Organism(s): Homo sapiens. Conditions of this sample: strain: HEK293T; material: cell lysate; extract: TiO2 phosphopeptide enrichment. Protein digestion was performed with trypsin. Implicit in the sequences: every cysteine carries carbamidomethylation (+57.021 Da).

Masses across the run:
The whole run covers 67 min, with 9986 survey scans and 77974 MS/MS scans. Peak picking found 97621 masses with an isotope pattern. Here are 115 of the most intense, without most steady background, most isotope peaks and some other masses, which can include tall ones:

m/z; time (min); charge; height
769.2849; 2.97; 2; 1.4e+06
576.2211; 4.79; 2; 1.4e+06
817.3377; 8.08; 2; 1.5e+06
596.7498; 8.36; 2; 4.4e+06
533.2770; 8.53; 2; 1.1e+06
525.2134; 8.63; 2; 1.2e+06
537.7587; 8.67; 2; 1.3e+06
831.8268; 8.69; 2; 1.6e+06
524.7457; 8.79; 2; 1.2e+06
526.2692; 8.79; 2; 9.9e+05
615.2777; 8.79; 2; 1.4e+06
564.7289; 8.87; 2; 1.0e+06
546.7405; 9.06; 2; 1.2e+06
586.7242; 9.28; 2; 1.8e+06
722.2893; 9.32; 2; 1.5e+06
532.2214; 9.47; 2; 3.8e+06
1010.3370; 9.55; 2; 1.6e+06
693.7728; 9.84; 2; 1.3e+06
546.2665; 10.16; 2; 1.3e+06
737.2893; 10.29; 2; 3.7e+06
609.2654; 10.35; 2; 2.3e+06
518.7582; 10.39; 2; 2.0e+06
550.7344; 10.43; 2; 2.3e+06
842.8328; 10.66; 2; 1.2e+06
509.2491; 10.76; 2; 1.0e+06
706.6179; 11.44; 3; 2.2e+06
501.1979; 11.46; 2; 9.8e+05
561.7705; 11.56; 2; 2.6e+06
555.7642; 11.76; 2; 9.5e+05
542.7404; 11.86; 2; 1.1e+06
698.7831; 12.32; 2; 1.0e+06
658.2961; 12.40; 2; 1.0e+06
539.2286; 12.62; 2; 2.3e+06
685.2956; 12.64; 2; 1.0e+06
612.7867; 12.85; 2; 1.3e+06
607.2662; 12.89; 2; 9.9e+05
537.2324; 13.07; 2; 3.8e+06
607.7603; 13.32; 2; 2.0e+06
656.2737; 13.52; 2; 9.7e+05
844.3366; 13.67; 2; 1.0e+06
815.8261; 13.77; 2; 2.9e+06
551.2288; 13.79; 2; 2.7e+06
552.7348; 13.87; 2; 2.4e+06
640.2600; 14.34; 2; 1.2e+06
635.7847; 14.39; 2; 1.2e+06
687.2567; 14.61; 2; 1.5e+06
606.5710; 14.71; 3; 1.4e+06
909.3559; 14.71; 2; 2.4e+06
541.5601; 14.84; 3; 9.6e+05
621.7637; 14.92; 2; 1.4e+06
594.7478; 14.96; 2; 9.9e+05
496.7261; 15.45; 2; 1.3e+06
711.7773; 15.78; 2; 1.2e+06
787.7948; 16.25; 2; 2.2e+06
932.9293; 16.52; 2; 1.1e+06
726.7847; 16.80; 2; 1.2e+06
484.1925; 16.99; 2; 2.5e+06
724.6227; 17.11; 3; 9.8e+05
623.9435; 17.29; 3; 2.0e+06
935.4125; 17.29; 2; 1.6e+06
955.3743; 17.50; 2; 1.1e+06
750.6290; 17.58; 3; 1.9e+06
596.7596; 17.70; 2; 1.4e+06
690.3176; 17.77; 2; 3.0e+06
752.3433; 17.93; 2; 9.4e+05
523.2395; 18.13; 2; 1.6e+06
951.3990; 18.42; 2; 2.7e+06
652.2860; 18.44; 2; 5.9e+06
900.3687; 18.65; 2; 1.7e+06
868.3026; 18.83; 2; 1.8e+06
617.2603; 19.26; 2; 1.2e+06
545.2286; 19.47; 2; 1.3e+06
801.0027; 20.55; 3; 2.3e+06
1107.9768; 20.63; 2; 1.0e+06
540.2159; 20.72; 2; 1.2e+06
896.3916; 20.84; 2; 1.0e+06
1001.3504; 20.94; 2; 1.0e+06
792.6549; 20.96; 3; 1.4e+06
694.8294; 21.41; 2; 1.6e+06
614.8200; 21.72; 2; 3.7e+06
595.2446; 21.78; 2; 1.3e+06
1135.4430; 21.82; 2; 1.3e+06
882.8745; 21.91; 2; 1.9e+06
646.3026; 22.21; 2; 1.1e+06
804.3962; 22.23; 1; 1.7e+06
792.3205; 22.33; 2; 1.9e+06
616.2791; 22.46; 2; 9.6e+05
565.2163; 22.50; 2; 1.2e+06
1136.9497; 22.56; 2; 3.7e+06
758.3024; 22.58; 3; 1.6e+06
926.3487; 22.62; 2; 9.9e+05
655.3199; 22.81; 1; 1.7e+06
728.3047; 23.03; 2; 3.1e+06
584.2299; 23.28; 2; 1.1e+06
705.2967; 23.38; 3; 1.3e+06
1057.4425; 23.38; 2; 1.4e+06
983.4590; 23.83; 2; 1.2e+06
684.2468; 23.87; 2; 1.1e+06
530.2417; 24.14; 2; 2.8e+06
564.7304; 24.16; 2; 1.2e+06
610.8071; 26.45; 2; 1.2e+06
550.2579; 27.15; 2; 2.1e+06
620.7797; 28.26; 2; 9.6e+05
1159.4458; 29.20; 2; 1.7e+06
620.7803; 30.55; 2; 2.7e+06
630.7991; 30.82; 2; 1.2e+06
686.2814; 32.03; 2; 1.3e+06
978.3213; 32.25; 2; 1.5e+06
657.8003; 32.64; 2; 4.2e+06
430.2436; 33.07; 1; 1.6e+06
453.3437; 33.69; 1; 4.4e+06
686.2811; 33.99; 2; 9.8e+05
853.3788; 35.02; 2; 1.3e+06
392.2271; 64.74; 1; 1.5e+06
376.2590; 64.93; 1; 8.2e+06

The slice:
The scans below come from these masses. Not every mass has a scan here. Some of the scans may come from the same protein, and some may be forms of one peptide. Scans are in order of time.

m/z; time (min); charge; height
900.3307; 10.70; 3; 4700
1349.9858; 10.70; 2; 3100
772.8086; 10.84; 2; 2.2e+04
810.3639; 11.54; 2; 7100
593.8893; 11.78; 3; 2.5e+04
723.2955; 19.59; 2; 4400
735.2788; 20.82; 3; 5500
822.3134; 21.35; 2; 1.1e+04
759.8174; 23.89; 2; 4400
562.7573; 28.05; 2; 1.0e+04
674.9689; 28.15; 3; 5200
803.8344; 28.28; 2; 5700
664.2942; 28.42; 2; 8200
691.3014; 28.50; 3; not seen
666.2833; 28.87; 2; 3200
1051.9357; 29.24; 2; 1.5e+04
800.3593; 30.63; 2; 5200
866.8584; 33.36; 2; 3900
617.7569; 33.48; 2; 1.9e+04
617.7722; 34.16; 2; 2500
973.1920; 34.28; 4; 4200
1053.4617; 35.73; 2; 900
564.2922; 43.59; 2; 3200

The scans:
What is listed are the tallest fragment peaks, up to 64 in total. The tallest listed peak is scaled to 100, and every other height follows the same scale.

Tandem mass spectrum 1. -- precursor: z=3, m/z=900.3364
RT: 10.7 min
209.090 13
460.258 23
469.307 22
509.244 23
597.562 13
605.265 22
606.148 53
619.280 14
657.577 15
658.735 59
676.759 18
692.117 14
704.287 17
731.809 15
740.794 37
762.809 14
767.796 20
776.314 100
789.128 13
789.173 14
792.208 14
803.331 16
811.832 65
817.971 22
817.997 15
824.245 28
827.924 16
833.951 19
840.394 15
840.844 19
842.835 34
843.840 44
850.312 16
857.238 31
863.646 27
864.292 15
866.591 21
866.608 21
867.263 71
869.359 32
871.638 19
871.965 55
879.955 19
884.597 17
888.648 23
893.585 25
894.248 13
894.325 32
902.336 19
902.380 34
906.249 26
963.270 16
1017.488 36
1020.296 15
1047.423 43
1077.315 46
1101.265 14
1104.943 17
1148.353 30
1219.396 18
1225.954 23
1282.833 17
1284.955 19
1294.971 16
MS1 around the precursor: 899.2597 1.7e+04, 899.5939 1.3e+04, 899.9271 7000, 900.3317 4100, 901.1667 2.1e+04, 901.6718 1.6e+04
Annotation: y4 = 606.148; y6 +GE = 792.208; y8 +GG = 906.249; y9 +G = 963.270; y10 +G = 1020.296; y11 +G = 1077.315; y12 +A = 1148.353; y13 +A = 1219.396; b17^2 = 676.759; b19^2 +AG = 740.794; b20^2 +A = 776.314; b21^2 +A = 811.832; b28^2 = 1047.423; b30^2 +NY[Phospho] = 1225.954; b20-17^2 = 767.796; precursor-18^3 = 894.325
ID: TDNAGDQHGGGGGGGGGAGAAGGGGGGENY[Phospho]DD
Reliability: good, 90%
Source protein: Heterogeneous nuclear ribonucleoprotein L (HNRNPL, P14866)

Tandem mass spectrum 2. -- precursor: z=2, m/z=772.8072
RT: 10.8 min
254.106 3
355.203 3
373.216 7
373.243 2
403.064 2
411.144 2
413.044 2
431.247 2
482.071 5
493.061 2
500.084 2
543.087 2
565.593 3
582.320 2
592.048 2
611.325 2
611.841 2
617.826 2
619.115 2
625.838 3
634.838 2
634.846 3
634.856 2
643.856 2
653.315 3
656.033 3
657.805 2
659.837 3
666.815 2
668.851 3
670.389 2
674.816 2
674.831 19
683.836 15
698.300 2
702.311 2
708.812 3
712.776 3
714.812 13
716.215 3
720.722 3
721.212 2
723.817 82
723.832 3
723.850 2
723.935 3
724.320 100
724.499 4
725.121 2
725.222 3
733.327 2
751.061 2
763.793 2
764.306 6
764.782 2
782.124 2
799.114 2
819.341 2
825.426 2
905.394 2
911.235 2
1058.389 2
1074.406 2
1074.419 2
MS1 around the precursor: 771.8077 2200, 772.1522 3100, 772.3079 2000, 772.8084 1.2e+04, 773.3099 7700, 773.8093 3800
Annotation: no ion series assigned
ID: none found

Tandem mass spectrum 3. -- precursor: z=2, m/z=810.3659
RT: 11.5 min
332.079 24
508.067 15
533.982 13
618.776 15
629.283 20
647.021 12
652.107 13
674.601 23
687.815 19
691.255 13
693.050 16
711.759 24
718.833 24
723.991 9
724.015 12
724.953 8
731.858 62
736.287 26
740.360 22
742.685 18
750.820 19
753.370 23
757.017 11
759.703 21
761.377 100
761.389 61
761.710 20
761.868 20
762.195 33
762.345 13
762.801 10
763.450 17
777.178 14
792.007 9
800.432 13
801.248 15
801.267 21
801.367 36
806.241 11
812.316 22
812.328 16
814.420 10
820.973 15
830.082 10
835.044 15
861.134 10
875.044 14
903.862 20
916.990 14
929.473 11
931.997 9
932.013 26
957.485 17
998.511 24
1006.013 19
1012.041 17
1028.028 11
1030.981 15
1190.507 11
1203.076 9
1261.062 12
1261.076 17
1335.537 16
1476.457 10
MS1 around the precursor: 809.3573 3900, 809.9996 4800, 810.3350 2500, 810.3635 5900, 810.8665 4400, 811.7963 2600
Annotation: y7 = 800.432; y8 +E = 929.473; b6 = 691.255; y9-98 = 998.511; precursor-98^2 = 761.377; precursor-18^2 = 801.367
ID: LSGEHS[Phospho]ESSTPRPR
Reliability: tentative, 45%
Runners-up: LS[Phospho]GEHSESSTPRPR - speculative, 5%
The doubt is over which residue is modified.
Source protein: Pogo transposable element with ZNF domain (POGZ, Q7Z3K3), if the peptide is right

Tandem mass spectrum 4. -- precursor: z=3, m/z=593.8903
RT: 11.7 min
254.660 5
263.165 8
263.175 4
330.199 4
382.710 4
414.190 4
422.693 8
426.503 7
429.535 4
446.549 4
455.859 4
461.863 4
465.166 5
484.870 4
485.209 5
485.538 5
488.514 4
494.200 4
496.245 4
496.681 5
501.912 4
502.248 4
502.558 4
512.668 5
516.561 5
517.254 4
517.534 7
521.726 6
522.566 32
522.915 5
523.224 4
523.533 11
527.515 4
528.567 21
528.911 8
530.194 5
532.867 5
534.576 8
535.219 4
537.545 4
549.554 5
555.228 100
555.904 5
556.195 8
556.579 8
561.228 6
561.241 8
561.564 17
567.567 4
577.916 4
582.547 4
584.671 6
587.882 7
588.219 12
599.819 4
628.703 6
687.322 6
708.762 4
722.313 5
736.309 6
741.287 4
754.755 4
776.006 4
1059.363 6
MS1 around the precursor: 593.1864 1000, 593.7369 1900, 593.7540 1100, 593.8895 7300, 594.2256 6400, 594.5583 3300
Annotation: y4^2 = 263.165; y9^2 = 628.703; y13^3 = 556.195; b12^2 = 754.755; y12-98^2 = 741.287; b7-98 = 722.313; precursor-98^3 = 561.228; precursor-18^3 = 587.882; precursor-17^3 = 588.219
ID: LSGEHS[Phospho]ES[Phospho]ST[Phospho]PRPR
Reliability: speculative, 15%
Runners-up: LSGEHS[Phospho]ESS[Phospho]T[Phospho]PRPR - speculative, 15%; LSGEHS[Phospho]ES[Phospho]S[Phospho]TPRPR - speculative, 10%; LSGEHSES[Phospho]S[Phospho]T[Phospho]PRPR - speculative, 10%
The doubt is over which residue is modified.
Source protein: Pogo transposable element with ZNF domain (POGZ, Q7Z3K3), if the peptide is right

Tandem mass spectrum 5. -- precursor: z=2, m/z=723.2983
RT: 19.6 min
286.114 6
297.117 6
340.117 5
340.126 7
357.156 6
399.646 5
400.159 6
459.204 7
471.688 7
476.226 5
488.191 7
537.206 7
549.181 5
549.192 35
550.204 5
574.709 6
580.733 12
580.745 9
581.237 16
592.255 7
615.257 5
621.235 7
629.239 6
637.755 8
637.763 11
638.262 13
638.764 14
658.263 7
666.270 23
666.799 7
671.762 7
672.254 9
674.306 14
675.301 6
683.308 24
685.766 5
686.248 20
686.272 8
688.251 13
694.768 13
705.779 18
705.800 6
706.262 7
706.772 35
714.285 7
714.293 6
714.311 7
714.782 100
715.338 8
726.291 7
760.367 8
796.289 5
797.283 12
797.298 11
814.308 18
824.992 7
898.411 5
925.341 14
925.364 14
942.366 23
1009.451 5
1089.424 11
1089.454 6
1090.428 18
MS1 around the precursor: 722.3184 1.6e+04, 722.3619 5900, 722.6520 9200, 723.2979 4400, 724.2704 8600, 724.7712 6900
Annotation: y3 +Y[Phospho]MR = 549.192; y4 +H = 686.248; y5 +Q = 814.308; y6 +Q = 942.366; y6^2 = 471.688; y7 +F = 1089.424; y8^2 +A = 580.745; y9^2 +N = 637.763; y10^2 +G = 666.270; b3 +NGN = 286.114; b4 +A = 357.156; y5-17 = 797.283; y6-17 = 925.341; y9-17^2 = 629.239; b4-17 = 340.126; b6-17 = 615.257; precursor-98^2 = 674.306; precursor-18^2 = 714.285; precursor-17^2 = 714.782; y9^2 M+1 = 638.262; y9^2 M+2 = 638.764
ID: NGNAFQQHY[Phospho]MR
Reliability: firm, 99%
Source protein: Pogo transposable element with ZNF domain (POGZ, Q7Z3K3)

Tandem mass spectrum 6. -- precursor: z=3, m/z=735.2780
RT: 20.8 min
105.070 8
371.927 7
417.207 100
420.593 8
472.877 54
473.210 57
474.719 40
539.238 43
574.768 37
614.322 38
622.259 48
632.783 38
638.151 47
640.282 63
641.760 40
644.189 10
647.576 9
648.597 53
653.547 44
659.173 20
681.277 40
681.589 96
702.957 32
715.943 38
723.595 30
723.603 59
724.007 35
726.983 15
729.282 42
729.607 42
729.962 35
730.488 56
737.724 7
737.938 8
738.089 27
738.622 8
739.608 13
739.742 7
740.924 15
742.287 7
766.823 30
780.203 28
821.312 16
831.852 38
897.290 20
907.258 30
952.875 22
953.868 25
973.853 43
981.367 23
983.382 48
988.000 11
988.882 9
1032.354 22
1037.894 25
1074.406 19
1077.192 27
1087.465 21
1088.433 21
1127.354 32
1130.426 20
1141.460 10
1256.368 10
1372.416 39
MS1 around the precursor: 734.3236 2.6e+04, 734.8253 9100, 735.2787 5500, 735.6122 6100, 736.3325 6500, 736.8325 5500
Annotation: y7^2 = 417.207; y8^2 +D = 474.719; y9^2 +E = 539.238; y10^2 +A = 574.768; y11^2 +M = 640.282; y17^2 = 1037.894; b9 = 1127.354; b7-18 = 907.258; precursor-18^3 = 729.282; precursor-17^3 = 729.607
ID: [Acetyl]-SNGY[Phospho]EDHMAEDCRGDIGR
Reliability: good, 85%
Source protein: ELAV-like protein 1 (ELAVL1, Q15717)

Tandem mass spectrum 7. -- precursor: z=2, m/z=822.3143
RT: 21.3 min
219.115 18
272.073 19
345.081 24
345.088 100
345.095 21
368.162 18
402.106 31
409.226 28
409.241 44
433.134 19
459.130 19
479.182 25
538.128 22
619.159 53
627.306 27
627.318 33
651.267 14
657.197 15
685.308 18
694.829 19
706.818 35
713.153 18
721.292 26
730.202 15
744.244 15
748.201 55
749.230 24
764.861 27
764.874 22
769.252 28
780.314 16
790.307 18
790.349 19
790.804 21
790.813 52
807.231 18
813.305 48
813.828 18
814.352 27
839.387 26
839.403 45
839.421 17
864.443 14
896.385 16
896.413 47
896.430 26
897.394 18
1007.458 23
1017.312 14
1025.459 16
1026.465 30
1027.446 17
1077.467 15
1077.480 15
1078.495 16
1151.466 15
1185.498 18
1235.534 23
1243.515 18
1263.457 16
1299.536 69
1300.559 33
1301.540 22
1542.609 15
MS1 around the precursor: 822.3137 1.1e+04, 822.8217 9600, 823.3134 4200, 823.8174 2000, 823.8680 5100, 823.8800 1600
Annotation: y3 +YVK = 409.241; y5 +AM[Oxidation] = 627.318; y7 +PD = 839.403; y8 +G = 896.413; y9 +E = 1025.459; y10 +C = 1185.498; y12 +GG = 1299.536; b2 +TY[Phospho] = 345.088; b3 +G = 402.106; b4 +G = 459.130; b5 +C = 619.159; b6 +E = 748.201; b9 +GPD = 1017.312; y9-18 = 1007.458; y12-64 = 1235.534; b6-18 = 730.202; precursor-64^2 = 790.307; precursor-18^2 = 813.305; precursor-64^2 M+1 = 790.804
ID: TY[Phospho]GGCEGPDAM[Oxidation]YVK
Reliability: firm, 99%
Source protein: Elongin-C (ELOC, Q15369)

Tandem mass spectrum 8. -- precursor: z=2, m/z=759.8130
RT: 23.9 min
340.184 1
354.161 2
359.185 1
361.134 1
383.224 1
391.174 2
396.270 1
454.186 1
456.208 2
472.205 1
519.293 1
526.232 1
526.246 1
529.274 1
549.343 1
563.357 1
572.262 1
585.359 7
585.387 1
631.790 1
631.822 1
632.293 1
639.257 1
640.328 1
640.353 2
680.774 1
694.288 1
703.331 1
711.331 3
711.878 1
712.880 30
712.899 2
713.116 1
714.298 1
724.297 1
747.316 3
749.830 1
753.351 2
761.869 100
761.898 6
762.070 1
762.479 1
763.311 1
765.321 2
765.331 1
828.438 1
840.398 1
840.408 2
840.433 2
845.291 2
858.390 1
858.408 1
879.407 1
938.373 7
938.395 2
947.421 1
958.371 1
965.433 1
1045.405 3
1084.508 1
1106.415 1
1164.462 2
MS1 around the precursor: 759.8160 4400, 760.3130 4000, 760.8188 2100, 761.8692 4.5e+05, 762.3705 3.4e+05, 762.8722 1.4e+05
Annotation: y7 = 845.291; y8 +I = 958.371; y9 +S = 1045.405; y12^2 +SDL = 680.774; y13^2 +S = 724.297; b4 = 361.134; y7-98 = 747.316; y9-98 = 947.421; y12-98^2 = 631.790; b5-18 = 456.208; y12-98^2 M+1 = 632.293
ID: ASSDLSIAS[Phospho]SEEDK
Reliability: speculative, 35%
Runners-up: ASSDLS[Phospho]IASSEEDK - speculative, 30%; ASSDLSIASS[Phospho]EEDK - speculative, 25%
The doubt is over which residue is modified.
Source protein: STE20-like serine/threonine-protein kinase (SLK, Q9H2G2)

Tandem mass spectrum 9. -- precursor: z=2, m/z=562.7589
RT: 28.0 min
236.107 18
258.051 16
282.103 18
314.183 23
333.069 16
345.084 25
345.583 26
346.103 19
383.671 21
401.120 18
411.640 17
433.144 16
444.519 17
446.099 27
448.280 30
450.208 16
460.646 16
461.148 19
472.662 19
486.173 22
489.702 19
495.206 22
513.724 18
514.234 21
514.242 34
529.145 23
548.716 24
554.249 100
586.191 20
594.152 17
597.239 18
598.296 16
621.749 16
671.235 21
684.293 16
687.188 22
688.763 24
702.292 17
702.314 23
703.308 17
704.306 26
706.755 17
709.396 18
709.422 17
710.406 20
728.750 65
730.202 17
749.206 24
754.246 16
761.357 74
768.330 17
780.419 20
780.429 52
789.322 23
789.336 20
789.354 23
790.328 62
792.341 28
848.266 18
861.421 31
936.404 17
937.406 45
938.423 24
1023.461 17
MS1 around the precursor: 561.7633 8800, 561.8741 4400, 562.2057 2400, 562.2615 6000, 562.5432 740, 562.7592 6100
Annotation: y4 = 448.280; y6 +NF = 709.396; y7 +A = 780.429; y8 +Y[Phospho] = 1023.461; b2 +TY[Phospho] = 345.084; precursor-17^2 = 554.249
ID: TY[Phospho]ANFSITK
Reliability: good, 95%
Source protein: Protein TASOR 2 (TASOR2, Q5VWN6)

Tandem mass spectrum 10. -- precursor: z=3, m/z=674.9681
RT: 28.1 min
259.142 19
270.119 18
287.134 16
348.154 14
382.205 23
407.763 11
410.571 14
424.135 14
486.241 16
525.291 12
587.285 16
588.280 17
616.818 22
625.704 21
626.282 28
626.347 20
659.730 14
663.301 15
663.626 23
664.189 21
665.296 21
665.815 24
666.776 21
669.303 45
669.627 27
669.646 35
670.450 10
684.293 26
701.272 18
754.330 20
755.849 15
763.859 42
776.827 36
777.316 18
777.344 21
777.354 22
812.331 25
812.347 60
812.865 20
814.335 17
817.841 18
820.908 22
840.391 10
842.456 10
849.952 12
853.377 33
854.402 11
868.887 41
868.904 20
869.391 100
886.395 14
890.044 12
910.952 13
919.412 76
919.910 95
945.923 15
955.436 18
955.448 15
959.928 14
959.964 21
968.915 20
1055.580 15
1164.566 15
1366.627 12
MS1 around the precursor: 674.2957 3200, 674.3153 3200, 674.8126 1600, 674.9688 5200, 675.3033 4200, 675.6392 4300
Annotation: y7 = 853.377; y13^2 = 776.827; y14^2 +A = 812.347; y15^2 +L = 868.887; y16^2 +T = 919.412; b3 +NAT = 287.134; y17-18^2 = 945.923; b4-18 = 382.205; a3 = 259.142; precursor-17^3 = 669.303; y16^2 M+1 = 919.910
ID: NATLAWDSSHSSIQNS[Phospho]PK
Reliability: fair, 75%
Runners-up: NATLAWDSSHSS[Phospho]IQNSPK - speculative, 10%
The doubt is over which residue is modified.
Source protein: ATP-binding cassette sub-family C member 5 (ABCC5, O15440)

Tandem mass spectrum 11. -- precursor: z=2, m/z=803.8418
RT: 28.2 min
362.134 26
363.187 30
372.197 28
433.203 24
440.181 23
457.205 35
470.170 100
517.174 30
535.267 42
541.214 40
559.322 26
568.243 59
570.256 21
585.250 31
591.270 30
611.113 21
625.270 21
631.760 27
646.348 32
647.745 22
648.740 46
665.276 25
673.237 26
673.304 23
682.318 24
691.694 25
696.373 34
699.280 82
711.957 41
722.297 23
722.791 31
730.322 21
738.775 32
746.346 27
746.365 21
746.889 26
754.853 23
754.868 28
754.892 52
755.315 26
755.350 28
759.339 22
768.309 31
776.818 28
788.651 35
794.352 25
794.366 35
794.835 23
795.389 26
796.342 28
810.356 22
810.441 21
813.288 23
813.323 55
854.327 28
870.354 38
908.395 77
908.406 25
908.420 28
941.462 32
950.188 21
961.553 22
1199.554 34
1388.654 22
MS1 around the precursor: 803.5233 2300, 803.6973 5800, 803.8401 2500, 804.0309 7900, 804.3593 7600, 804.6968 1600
Annotation: y4 = 470.170; y5 +A = 541.214; y8 +GPV = 794.352; y9 +N = 908.395; b3 +FYE = 440.181; b4 +Q = 568.243; b5 +M = 699.280; b6 +N = 813.323; b7 +G = 870.354; y4-98 = 372.197; y8-98 = 696.373; y10-98 = 941.462; y11-98^2 = 535.267; precursor-98^2 = 754.853; precursor-18^2 = 794.835
ID: FYEQMNGPVAGAS[Phospho]R
Reliability: firm, 99%
Source protein: Elongation factor 1-delta (EEF1D, P29692)

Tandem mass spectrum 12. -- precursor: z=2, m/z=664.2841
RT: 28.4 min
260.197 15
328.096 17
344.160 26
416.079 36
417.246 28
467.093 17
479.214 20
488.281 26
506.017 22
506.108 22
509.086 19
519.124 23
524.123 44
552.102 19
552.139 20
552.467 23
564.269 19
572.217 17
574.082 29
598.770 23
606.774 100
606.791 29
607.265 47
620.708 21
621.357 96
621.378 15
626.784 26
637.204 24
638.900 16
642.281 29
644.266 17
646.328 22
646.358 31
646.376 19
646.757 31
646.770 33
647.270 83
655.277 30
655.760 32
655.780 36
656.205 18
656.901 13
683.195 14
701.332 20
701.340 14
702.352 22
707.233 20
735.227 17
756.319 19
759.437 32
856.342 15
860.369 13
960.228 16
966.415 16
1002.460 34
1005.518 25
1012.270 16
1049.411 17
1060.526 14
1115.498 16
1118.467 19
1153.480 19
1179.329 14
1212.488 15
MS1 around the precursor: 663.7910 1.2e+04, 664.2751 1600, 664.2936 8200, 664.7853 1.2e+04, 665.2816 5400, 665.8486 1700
Annotation: no ion series assigned
ID: no reliable match

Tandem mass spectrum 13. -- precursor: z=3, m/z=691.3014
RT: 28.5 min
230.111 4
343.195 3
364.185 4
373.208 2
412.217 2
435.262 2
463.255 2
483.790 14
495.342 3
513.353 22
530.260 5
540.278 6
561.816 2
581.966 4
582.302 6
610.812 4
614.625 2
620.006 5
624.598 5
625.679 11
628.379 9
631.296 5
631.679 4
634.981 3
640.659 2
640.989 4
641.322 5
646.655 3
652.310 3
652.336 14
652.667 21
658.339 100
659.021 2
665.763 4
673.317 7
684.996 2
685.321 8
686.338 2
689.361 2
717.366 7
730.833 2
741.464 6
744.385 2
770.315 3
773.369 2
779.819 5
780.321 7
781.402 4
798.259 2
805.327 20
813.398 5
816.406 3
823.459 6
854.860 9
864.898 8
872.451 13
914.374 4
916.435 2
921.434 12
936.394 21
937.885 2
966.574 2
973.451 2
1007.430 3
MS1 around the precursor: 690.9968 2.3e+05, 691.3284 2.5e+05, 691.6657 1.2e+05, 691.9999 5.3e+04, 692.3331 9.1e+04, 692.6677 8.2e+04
Annotation: y3 +EKP = 373.208; y7 = 813.398; y13^2 = 805.327; y14^2 +V = 854.860; y15^2 +Y = 936.394; y15^3 = 624.598; b3 +SLY = 364.185; b4 +V = 463.255; a4 = 435.262
ID: SLYVAEY[Phospho]HSEPVEDEKP
Reliability: fair, 80%
Runners-up: SLYVAEYHS[Phospho]EPVEDEKP - speculative, 10%
The doubt is over which residue is modified.
Source protein: Probable ATP-dependent RNA helicase DDX6 (DDX6, P26196)

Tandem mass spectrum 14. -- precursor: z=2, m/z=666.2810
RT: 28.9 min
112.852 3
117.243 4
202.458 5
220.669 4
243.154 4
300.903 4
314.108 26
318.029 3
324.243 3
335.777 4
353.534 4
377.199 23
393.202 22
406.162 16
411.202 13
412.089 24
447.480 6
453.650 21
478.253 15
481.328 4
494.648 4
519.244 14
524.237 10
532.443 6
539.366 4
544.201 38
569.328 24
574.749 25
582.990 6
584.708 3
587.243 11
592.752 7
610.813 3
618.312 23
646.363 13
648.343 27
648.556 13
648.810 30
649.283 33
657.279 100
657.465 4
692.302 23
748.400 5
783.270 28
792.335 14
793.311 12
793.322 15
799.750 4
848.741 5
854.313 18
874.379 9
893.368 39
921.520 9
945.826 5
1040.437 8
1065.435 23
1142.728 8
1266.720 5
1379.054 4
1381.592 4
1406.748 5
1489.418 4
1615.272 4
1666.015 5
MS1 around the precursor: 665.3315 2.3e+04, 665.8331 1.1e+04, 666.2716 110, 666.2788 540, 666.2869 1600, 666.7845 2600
Annotation: y3 +TEK = 377.199; y4 +T = 478.253; y7 +TY[Phospho]A = 893.368; y8 +F = 1040.437; y10^2 +GS = 592.752; b6 = 783.270; b7 +A = 854.313; precursor-18^2 = 657.279
ID: FGSFTY[Phospho]ATTEK
Reliability: firm, 98%
Source protein: Anaphase-promoting complex subunit 4 (ANAPC4, Q9UJX5)

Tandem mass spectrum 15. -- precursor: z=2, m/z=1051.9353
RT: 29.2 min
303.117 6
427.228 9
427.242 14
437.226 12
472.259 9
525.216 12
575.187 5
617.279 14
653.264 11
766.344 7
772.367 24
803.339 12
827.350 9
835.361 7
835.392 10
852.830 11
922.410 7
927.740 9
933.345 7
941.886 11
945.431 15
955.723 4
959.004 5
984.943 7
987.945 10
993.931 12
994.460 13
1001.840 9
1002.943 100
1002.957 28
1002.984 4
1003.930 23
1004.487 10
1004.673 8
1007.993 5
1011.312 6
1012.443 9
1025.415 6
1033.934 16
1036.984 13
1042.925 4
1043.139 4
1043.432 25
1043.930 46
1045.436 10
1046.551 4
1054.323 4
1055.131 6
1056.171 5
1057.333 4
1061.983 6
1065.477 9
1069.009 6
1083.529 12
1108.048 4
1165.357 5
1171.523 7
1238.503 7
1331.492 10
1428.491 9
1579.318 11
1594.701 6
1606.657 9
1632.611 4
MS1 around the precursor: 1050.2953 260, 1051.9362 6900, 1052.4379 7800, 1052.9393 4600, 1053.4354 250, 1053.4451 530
Annotation: y4 = 525.216; y5 +Q = 653.264; y6 +I = 766.344; y7 +S[Phospho] = 933.345; y11 = 1331.492; y13 +WD = 1632.611; b7 = 772.367; y4-98 = 427.228; y7-98 = 835.361; y8-98 = 922.410; y12-18 = 1428.491; y14-98^2 = 803.339; b10-18 = 1065.477; b15-98 = 1594.701; precursor-98^2 = 1002.943; precursor-18^2 = 1042.925; precursor-17^2 = 1043.432; precursor-17^2 M+1 = 1043.930
ID: NATLAWDSSHSS[Phospho]IQNS[Phospho]PK
Reliability: fair, 80%
Runners-up: NATLAWDSSHS[Phospho]SIQNS[Phospho]PK - speculative, 10%; NATLAWDSS[Phospho]HSSIQNS[Phospho]PK - speculative, 5%
The doubt is over which residue is modified.
Source protein: ATP-binding cassette sub-family C member 5 (ABCC5, O15440)

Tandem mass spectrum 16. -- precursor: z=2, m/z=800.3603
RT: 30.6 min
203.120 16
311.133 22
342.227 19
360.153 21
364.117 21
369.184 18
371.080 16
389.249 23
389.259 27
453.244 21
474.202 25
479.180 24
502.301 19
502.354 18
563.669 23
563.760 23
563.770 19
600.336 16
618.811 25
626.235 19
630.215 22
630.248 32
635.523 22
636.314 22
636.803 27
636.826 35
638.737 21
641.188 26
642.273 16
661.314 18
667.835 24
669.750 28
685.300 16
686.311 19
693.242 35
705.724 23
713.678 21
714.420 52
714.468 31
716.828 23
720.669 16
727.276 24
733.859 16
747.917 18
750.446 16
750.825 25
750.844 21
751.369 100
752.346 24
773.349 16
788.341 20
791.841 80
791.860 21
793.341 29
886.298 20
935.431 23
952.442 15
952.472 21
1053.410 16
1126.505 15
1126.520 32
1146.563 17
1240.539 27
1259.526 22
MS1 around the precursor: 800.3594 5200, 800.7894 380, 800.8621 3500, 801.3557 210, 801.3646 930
Annotation: y3 +LTR = 389.249; y6 +PDI = 714.420; y8 +GT[Phospho] = 952.442; y10 +SS = 1126.520; y10^2 = 563.760; y11 +N = 1240.539; y12^2 +E = 685.300; y13^2 +M = 750.825; b3 +VME = 360.153; b4 +N = 474.202; b8 = 886.298; y5-17 = 600.336; y8-17 = 935.431; y12-98^2 = 636.314; b6-18 = 630.248; a2 = 203.120; precursor-98^2 = 751.369; precursor-17^2 = 791.841
ID: VMENSSGT[Phospho]PDILTR
Reliability: tentative, 60%
Runners-up: VMENSS[Phospho]GTPDILTR - speculative, 30%; VMENS[Phospho]SGTPDILTR - speculative, 10%
The doubt is over which residue is modified.
Source protein: Aurora kinase B (AURKB, Q96GD4)

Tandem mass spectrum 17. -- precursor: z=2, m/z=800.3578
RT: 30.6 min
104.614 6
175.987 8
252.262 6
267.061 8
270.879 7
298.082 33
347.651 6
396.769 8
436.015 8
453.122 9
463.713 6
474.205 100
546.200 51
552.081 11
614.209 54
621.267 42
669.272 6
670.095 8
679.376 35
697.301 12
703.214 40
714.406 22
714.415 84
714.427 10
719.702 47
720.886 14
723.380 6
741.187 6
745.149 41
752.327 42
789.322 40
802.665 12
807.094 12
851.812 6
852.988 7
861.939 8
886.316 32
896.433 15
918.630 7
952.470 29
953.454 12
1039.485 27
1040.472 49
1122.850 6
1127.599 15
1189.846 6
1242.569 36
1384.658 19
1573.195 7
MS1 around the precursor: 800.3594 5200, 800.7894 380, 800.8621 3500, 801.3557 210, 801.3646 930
Annotation: y6 = 714.415; y9 +S[Phospho]GT = 1039.485; b4 = 474.205; b8 = 886.316
ID: VMENSS[Phospho]GTPDILTR
Reliability: tentative, 40%
Runners-up: VMENSSGT[Phospho]PDILTR - speculative, 20%
The doubt is over which residue is modified.
Source protein: Aurora kinase B (AURKB, Q96GD4), if the peptide is right

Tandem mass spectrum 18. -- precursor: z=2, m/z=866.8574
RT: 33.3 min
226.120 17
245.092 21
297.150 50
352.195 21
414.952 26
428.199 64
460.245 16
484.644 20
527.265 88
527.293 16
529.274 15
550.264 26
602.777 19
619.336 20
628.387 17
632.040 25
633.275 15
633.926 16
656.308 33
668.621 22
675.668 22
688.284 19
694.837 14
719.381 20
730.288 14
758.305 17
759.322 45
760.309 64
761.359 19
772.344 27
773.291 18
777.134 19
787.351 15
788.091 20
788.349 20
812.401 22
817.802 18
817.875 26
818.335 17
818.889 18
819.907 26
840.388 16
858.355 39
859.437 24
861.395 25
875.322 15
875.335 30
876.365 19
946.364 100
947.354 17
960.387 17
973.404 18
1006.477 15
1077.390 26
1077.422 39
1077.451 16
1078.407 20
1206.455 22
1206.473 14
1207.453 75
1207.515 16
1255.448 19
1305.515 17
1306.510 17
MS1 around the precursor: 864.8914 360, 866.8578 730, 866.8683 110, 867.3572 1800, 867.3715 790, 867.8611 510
Annotation: y4 = 460.245; y6 +GY[Phospho] = 760.309; y7 +D = 875.335; y8 +A = 946.364; y9 +M = 1077.422; y10 +E = 1206.455; y11 +V = 1305.515; y15^2 = 818.335; b3 +PGA = 226.120; b4 +A = 297.150; b5 +M = 428.199; b6 +V = 527.265; b7 +E = 656.308; b8 +M = 787.351; b10 +AD = 973.404; b9-18 = 840.388; b12-18 = 1255.448; precursor-98^2 = 817.875; precursor-17^2 = 858.355; y11 M+1 = 1306.510
ID: PGAAMVEMADGY[Phospho]AVDR
Reliability: firm, 99%
Source protein: Heterogeneous nuclear ribonucleoprotein L (HNRNPL, P14866)

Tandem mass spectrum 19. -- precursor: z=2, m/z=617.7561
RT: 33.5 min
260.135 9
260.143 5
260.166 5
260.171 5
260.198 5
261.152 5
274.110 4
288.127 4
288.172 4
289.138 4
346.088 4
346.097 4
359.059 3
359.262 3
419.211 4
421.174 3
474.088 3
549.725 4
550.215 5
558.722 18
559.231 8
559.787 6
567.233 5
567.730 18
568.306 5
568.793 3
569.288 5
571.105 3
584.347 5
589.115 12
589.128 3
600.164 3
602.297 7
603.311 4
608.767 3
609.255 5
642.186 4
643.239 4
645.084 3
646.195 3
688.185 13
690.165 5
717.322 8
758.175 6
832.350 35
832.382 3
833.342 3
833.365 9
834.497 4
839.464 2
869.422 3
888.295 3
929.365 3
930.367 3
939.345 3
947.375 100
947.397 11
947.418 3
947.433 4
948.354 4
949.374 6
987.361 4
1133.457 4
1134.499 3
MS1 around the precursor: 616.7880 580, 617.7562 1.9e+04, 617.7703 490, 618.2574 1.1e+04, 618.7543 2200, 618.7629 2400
Annotation: y2 +LK = 260.198; y3 +V = 359.262; y4 +Y[Phospho] = 602.297; y5 +D = 717.322; y6 +D = 832.350; y7 +D = 947.375; y8 +W = 1133.457; y8^2 = 567.233; y7-18 = 929.365; y8-17^2 = 558.722; a2 = 260.143; internal-DDD = 346.088; internal-DDY[Phospho] = 474.088; internal-DDDY[Phospho] = 589.115; y7-18 M+1 = 930.367
ID: TWDDDY[Phospho]VLK
Reliability: firm, 99%
Source protein: E3 ubiquitin-protein ligase HECTD1 (HECTD1, Q9ULT8)

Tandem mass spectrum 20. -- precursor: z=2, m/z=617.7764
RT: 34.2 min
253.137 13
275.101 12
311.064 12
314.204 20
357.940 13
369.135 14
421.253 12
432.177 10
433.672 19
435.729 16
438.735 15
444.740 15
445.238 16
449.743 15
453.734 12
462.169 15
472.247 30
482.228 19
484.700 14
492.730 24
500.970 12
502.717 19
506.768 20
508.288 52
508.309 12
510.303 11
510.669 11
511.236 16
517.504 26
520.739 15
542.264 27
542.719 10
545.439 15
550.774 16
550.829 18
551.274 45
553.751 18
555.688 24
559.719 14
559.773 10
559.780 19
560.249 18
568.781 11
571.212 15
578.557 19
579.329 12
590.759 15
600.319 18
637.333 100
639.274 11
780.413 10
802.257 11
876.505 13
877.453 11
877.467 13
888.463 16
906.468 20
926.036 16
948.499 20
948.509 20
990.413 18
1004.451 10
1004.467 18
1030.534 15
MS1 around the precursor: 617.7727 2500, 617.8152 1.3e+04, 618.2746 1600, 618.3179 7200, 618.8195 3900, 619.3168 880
Annotation: y3 +FVR = 421.253; y4 +S = 508.288; y5 +E = 637.333; y8 +SS[Phospho]L = 1004.451; y8^2 = 502.717; y8-98 = 906.468; y8-98^2 = 453.734; precursor-98^2 = 568.781
ID: ETSS[Phospho]LESFVR
Reliability: tentative, 55%
Runners-up: ETS[Phospho]SLESFVR - speculative, 35%
The doubt is over which residue is modified.
Source protein: E3 ubiquitin-protein ligase HECTD1 (HECTD1, Q9ULT8)

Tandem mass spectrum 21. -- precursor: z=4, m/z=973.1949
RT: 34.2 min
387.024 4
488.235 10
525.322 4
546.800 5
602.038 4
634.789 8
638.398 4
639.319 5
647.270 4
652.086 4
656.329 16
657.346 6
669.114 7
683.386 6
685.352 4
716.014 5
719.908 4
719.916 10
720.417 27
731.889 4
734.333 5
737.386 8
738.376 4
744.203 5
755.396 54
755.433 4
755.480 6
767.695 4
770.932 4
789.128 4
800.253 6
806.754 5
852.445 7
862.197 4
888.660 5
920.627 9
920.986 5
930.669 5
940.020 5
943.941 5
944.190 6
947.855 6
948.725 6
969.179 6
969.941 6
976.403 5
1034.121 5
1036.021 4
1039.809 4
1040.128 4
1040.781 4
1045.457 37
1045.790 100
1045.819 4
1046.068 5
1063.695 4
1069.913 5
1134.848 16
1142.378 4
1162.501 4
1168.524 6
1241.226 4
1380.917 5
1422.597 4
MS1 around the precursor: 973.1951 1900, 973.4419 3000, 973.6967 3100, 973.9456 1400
Annotation: no ion series assigned
ID: unidentified

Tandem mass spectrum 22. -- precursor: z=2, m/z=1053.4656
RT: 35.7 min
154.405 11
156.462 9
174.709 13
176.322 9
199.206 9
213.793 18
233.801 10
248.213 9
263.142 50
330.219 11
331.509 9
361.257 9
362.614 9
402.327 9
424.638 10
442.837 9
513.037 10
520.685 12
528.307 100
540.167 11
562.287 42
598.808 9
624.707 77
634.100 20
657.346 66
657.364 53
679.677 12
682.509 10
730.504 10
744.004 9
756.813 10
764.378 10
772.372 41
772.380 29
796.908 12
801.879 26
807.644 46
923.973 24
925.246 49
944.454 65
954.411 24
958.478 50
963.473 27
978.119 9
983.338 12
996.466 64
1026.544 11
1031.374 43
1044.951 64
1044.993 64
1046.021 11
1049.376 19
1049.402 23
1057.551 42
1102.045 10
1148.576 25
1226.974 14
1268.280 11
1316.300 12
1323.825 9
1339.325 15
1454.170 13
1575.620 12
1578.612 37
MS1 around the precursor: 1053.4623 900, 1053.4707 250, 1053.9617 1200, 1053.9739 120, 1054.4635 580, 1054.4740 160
Annotation: y5 = 562.287; y8 +EDY[Phospho] = 1049.376; y13 = 1578.612; b5 = 528.307; b6 +E = 657.346; b7 +D = 772.372; b9 +SV = 958.478; b10 +V = 1057.551; y8-18 = 1031.374; precursor-17^2 = 1044.951
ID: ISDVIEDSVVEDY[Phospho]NSVDK
Reliability: good, 90%
Source protein: Pogo transposable element with ZNF domain (POGZ, Q7Z3K3)

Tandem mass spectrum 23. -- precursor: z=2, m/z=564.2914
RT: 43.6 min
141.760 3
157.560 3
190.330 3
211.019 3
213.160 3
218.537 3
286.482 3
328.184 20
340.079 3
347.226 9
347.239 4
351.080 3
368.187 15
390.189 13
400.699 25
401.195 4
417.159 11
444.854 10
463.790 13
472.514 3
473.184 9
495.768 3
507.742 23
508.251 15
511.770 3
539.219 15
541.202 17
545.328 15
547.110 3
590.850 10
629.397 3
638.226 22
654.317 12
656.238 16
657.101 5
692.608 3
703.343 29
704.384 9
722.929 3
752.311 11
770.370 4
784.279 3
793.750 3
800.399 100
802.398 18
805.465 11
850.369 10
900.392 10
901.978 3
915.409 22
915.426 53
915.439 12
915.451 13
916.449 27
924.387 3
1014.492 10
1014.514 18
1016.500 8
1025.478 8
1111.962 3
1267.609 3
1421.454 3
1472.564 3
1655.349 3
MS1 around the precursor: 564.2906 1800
Annotation: y3 +SIK = 347.226; y5 +LY[Phospho] = 703.343; y6 +P = 800.399; y6^2 = 400.699; y7 +D = 915.426; y8 +V = 1014.492; y8^2 = 507.742; b2 +LV = 213.160; b3 +D = 328.184; b7-18 = 850.369; internal-PLY[Phospho]S = 541.202
ID: LVDPLY[Phospho]SIK
Reliability: firm, 99%
Source protein: Glucosamine-6-phosphate deaminase 1 (GNPDA1, P46926)

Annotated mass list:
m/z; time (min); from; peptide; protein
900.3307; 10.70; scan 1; TDNAGDQHGGGGGGGGGAGAAGGGGGGENY[Phospho]DD; HNRNPL
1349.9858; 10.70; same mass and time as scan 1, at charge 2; TDNAGDQHGGGGGGGGGAGAAGGGGGGENY[Phospho]DD; HNRNPL
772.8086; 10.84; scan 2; unknown; -
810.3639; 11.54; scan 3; LSGEHS[Phospho]ESSTPRPR (only a guess); POGZ, if the peptide is right
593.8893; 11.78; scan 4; LSGEHS[Phospho]ES[Phospho]ST[Phospho]PRPR (only a guess); POGZ, if the peptide is right
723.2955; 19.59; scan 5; NGNAFQQHY[Phospho]MR; POGZ
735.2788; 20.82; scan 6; [Acetyl]-SNGY[Phospho]EDHMAEDCRGDIGR; ELAVL1
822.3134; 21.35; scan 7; TY[Phospho]GGCEGPDAM[Oxidation]YVK; ELOC
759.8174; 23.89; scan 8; ASSDLSIAS[Phospho]SEEDK (site uncertain); SLK
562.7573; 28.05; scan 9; TY[Phospho]ANFSITK; TASOR2
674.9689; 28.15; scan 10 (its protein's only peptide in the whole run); NATLAWDSSHSSIQNS[Phospho]PK (site uncertain); ABCC5 (rests on one peptide)
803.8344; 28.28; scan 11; FYEQMNGPVAGAS[Phospho]R; EEF1D
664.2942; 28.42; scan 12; unknown; -
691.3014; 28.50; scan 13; SLYVAEY[Phospho]HSEPVEDEKP (site uncertain); DDX6
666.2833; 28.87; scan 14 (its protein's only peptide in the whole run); FGSFTY[Phospho]ATTEK; ANAPC4 (rests on one peptide)
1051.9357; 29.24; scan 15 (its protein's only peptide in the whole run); NATLAWDSSHSS[Phospho]IQNS[Phospho]PK (site uncertain); ABCC5 (rests on one peptide)
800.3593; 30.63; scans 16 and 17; VMENSSGT[Phospho]PDILTR (site uncertain); AURKB
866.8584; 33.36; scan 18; PGAAMVEMADGY[Phospho]AVDR; HNRNPL
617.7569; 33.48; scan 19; TWDDDY[Phospho]VLK; HECTD1
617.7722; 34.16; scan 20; ETSS[Phospho]LESFVR (site uncertain); HECTD1
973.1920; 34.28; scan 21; unknown; -
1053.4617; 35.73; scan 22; ISDVIEDSVVEDY[Phospho]NSVDK; POGZ
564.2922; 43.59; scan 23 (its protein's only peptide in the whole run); LVDPLY[Phospho]SIK; GNPDA1 (rests on one peptide)

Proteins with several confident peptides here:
- Scans 1 and 18: 2 peptides of Heterogeneous nuclear ribonucleoprotein L (HNRNPL, P14866). These scans cover residues 63-94 and 419-434 of its 589 residues.
- Scans 5 and 22: 2 peptides of Pogo transposable element with ZNF domain (POGZ, Q7Z3K3). These scans cover residues 21-38 and 630-640 of its 1410 residues. Scans 3 and 4 may belong here too.
- Scans 19 and 20: 2 peptides of E3 ubiquitin-protein ligase HECTD1 (HECTD1, Q9ULT8). These scans cover residues 1541-1550 and 1760-1768 of its 2610 residues.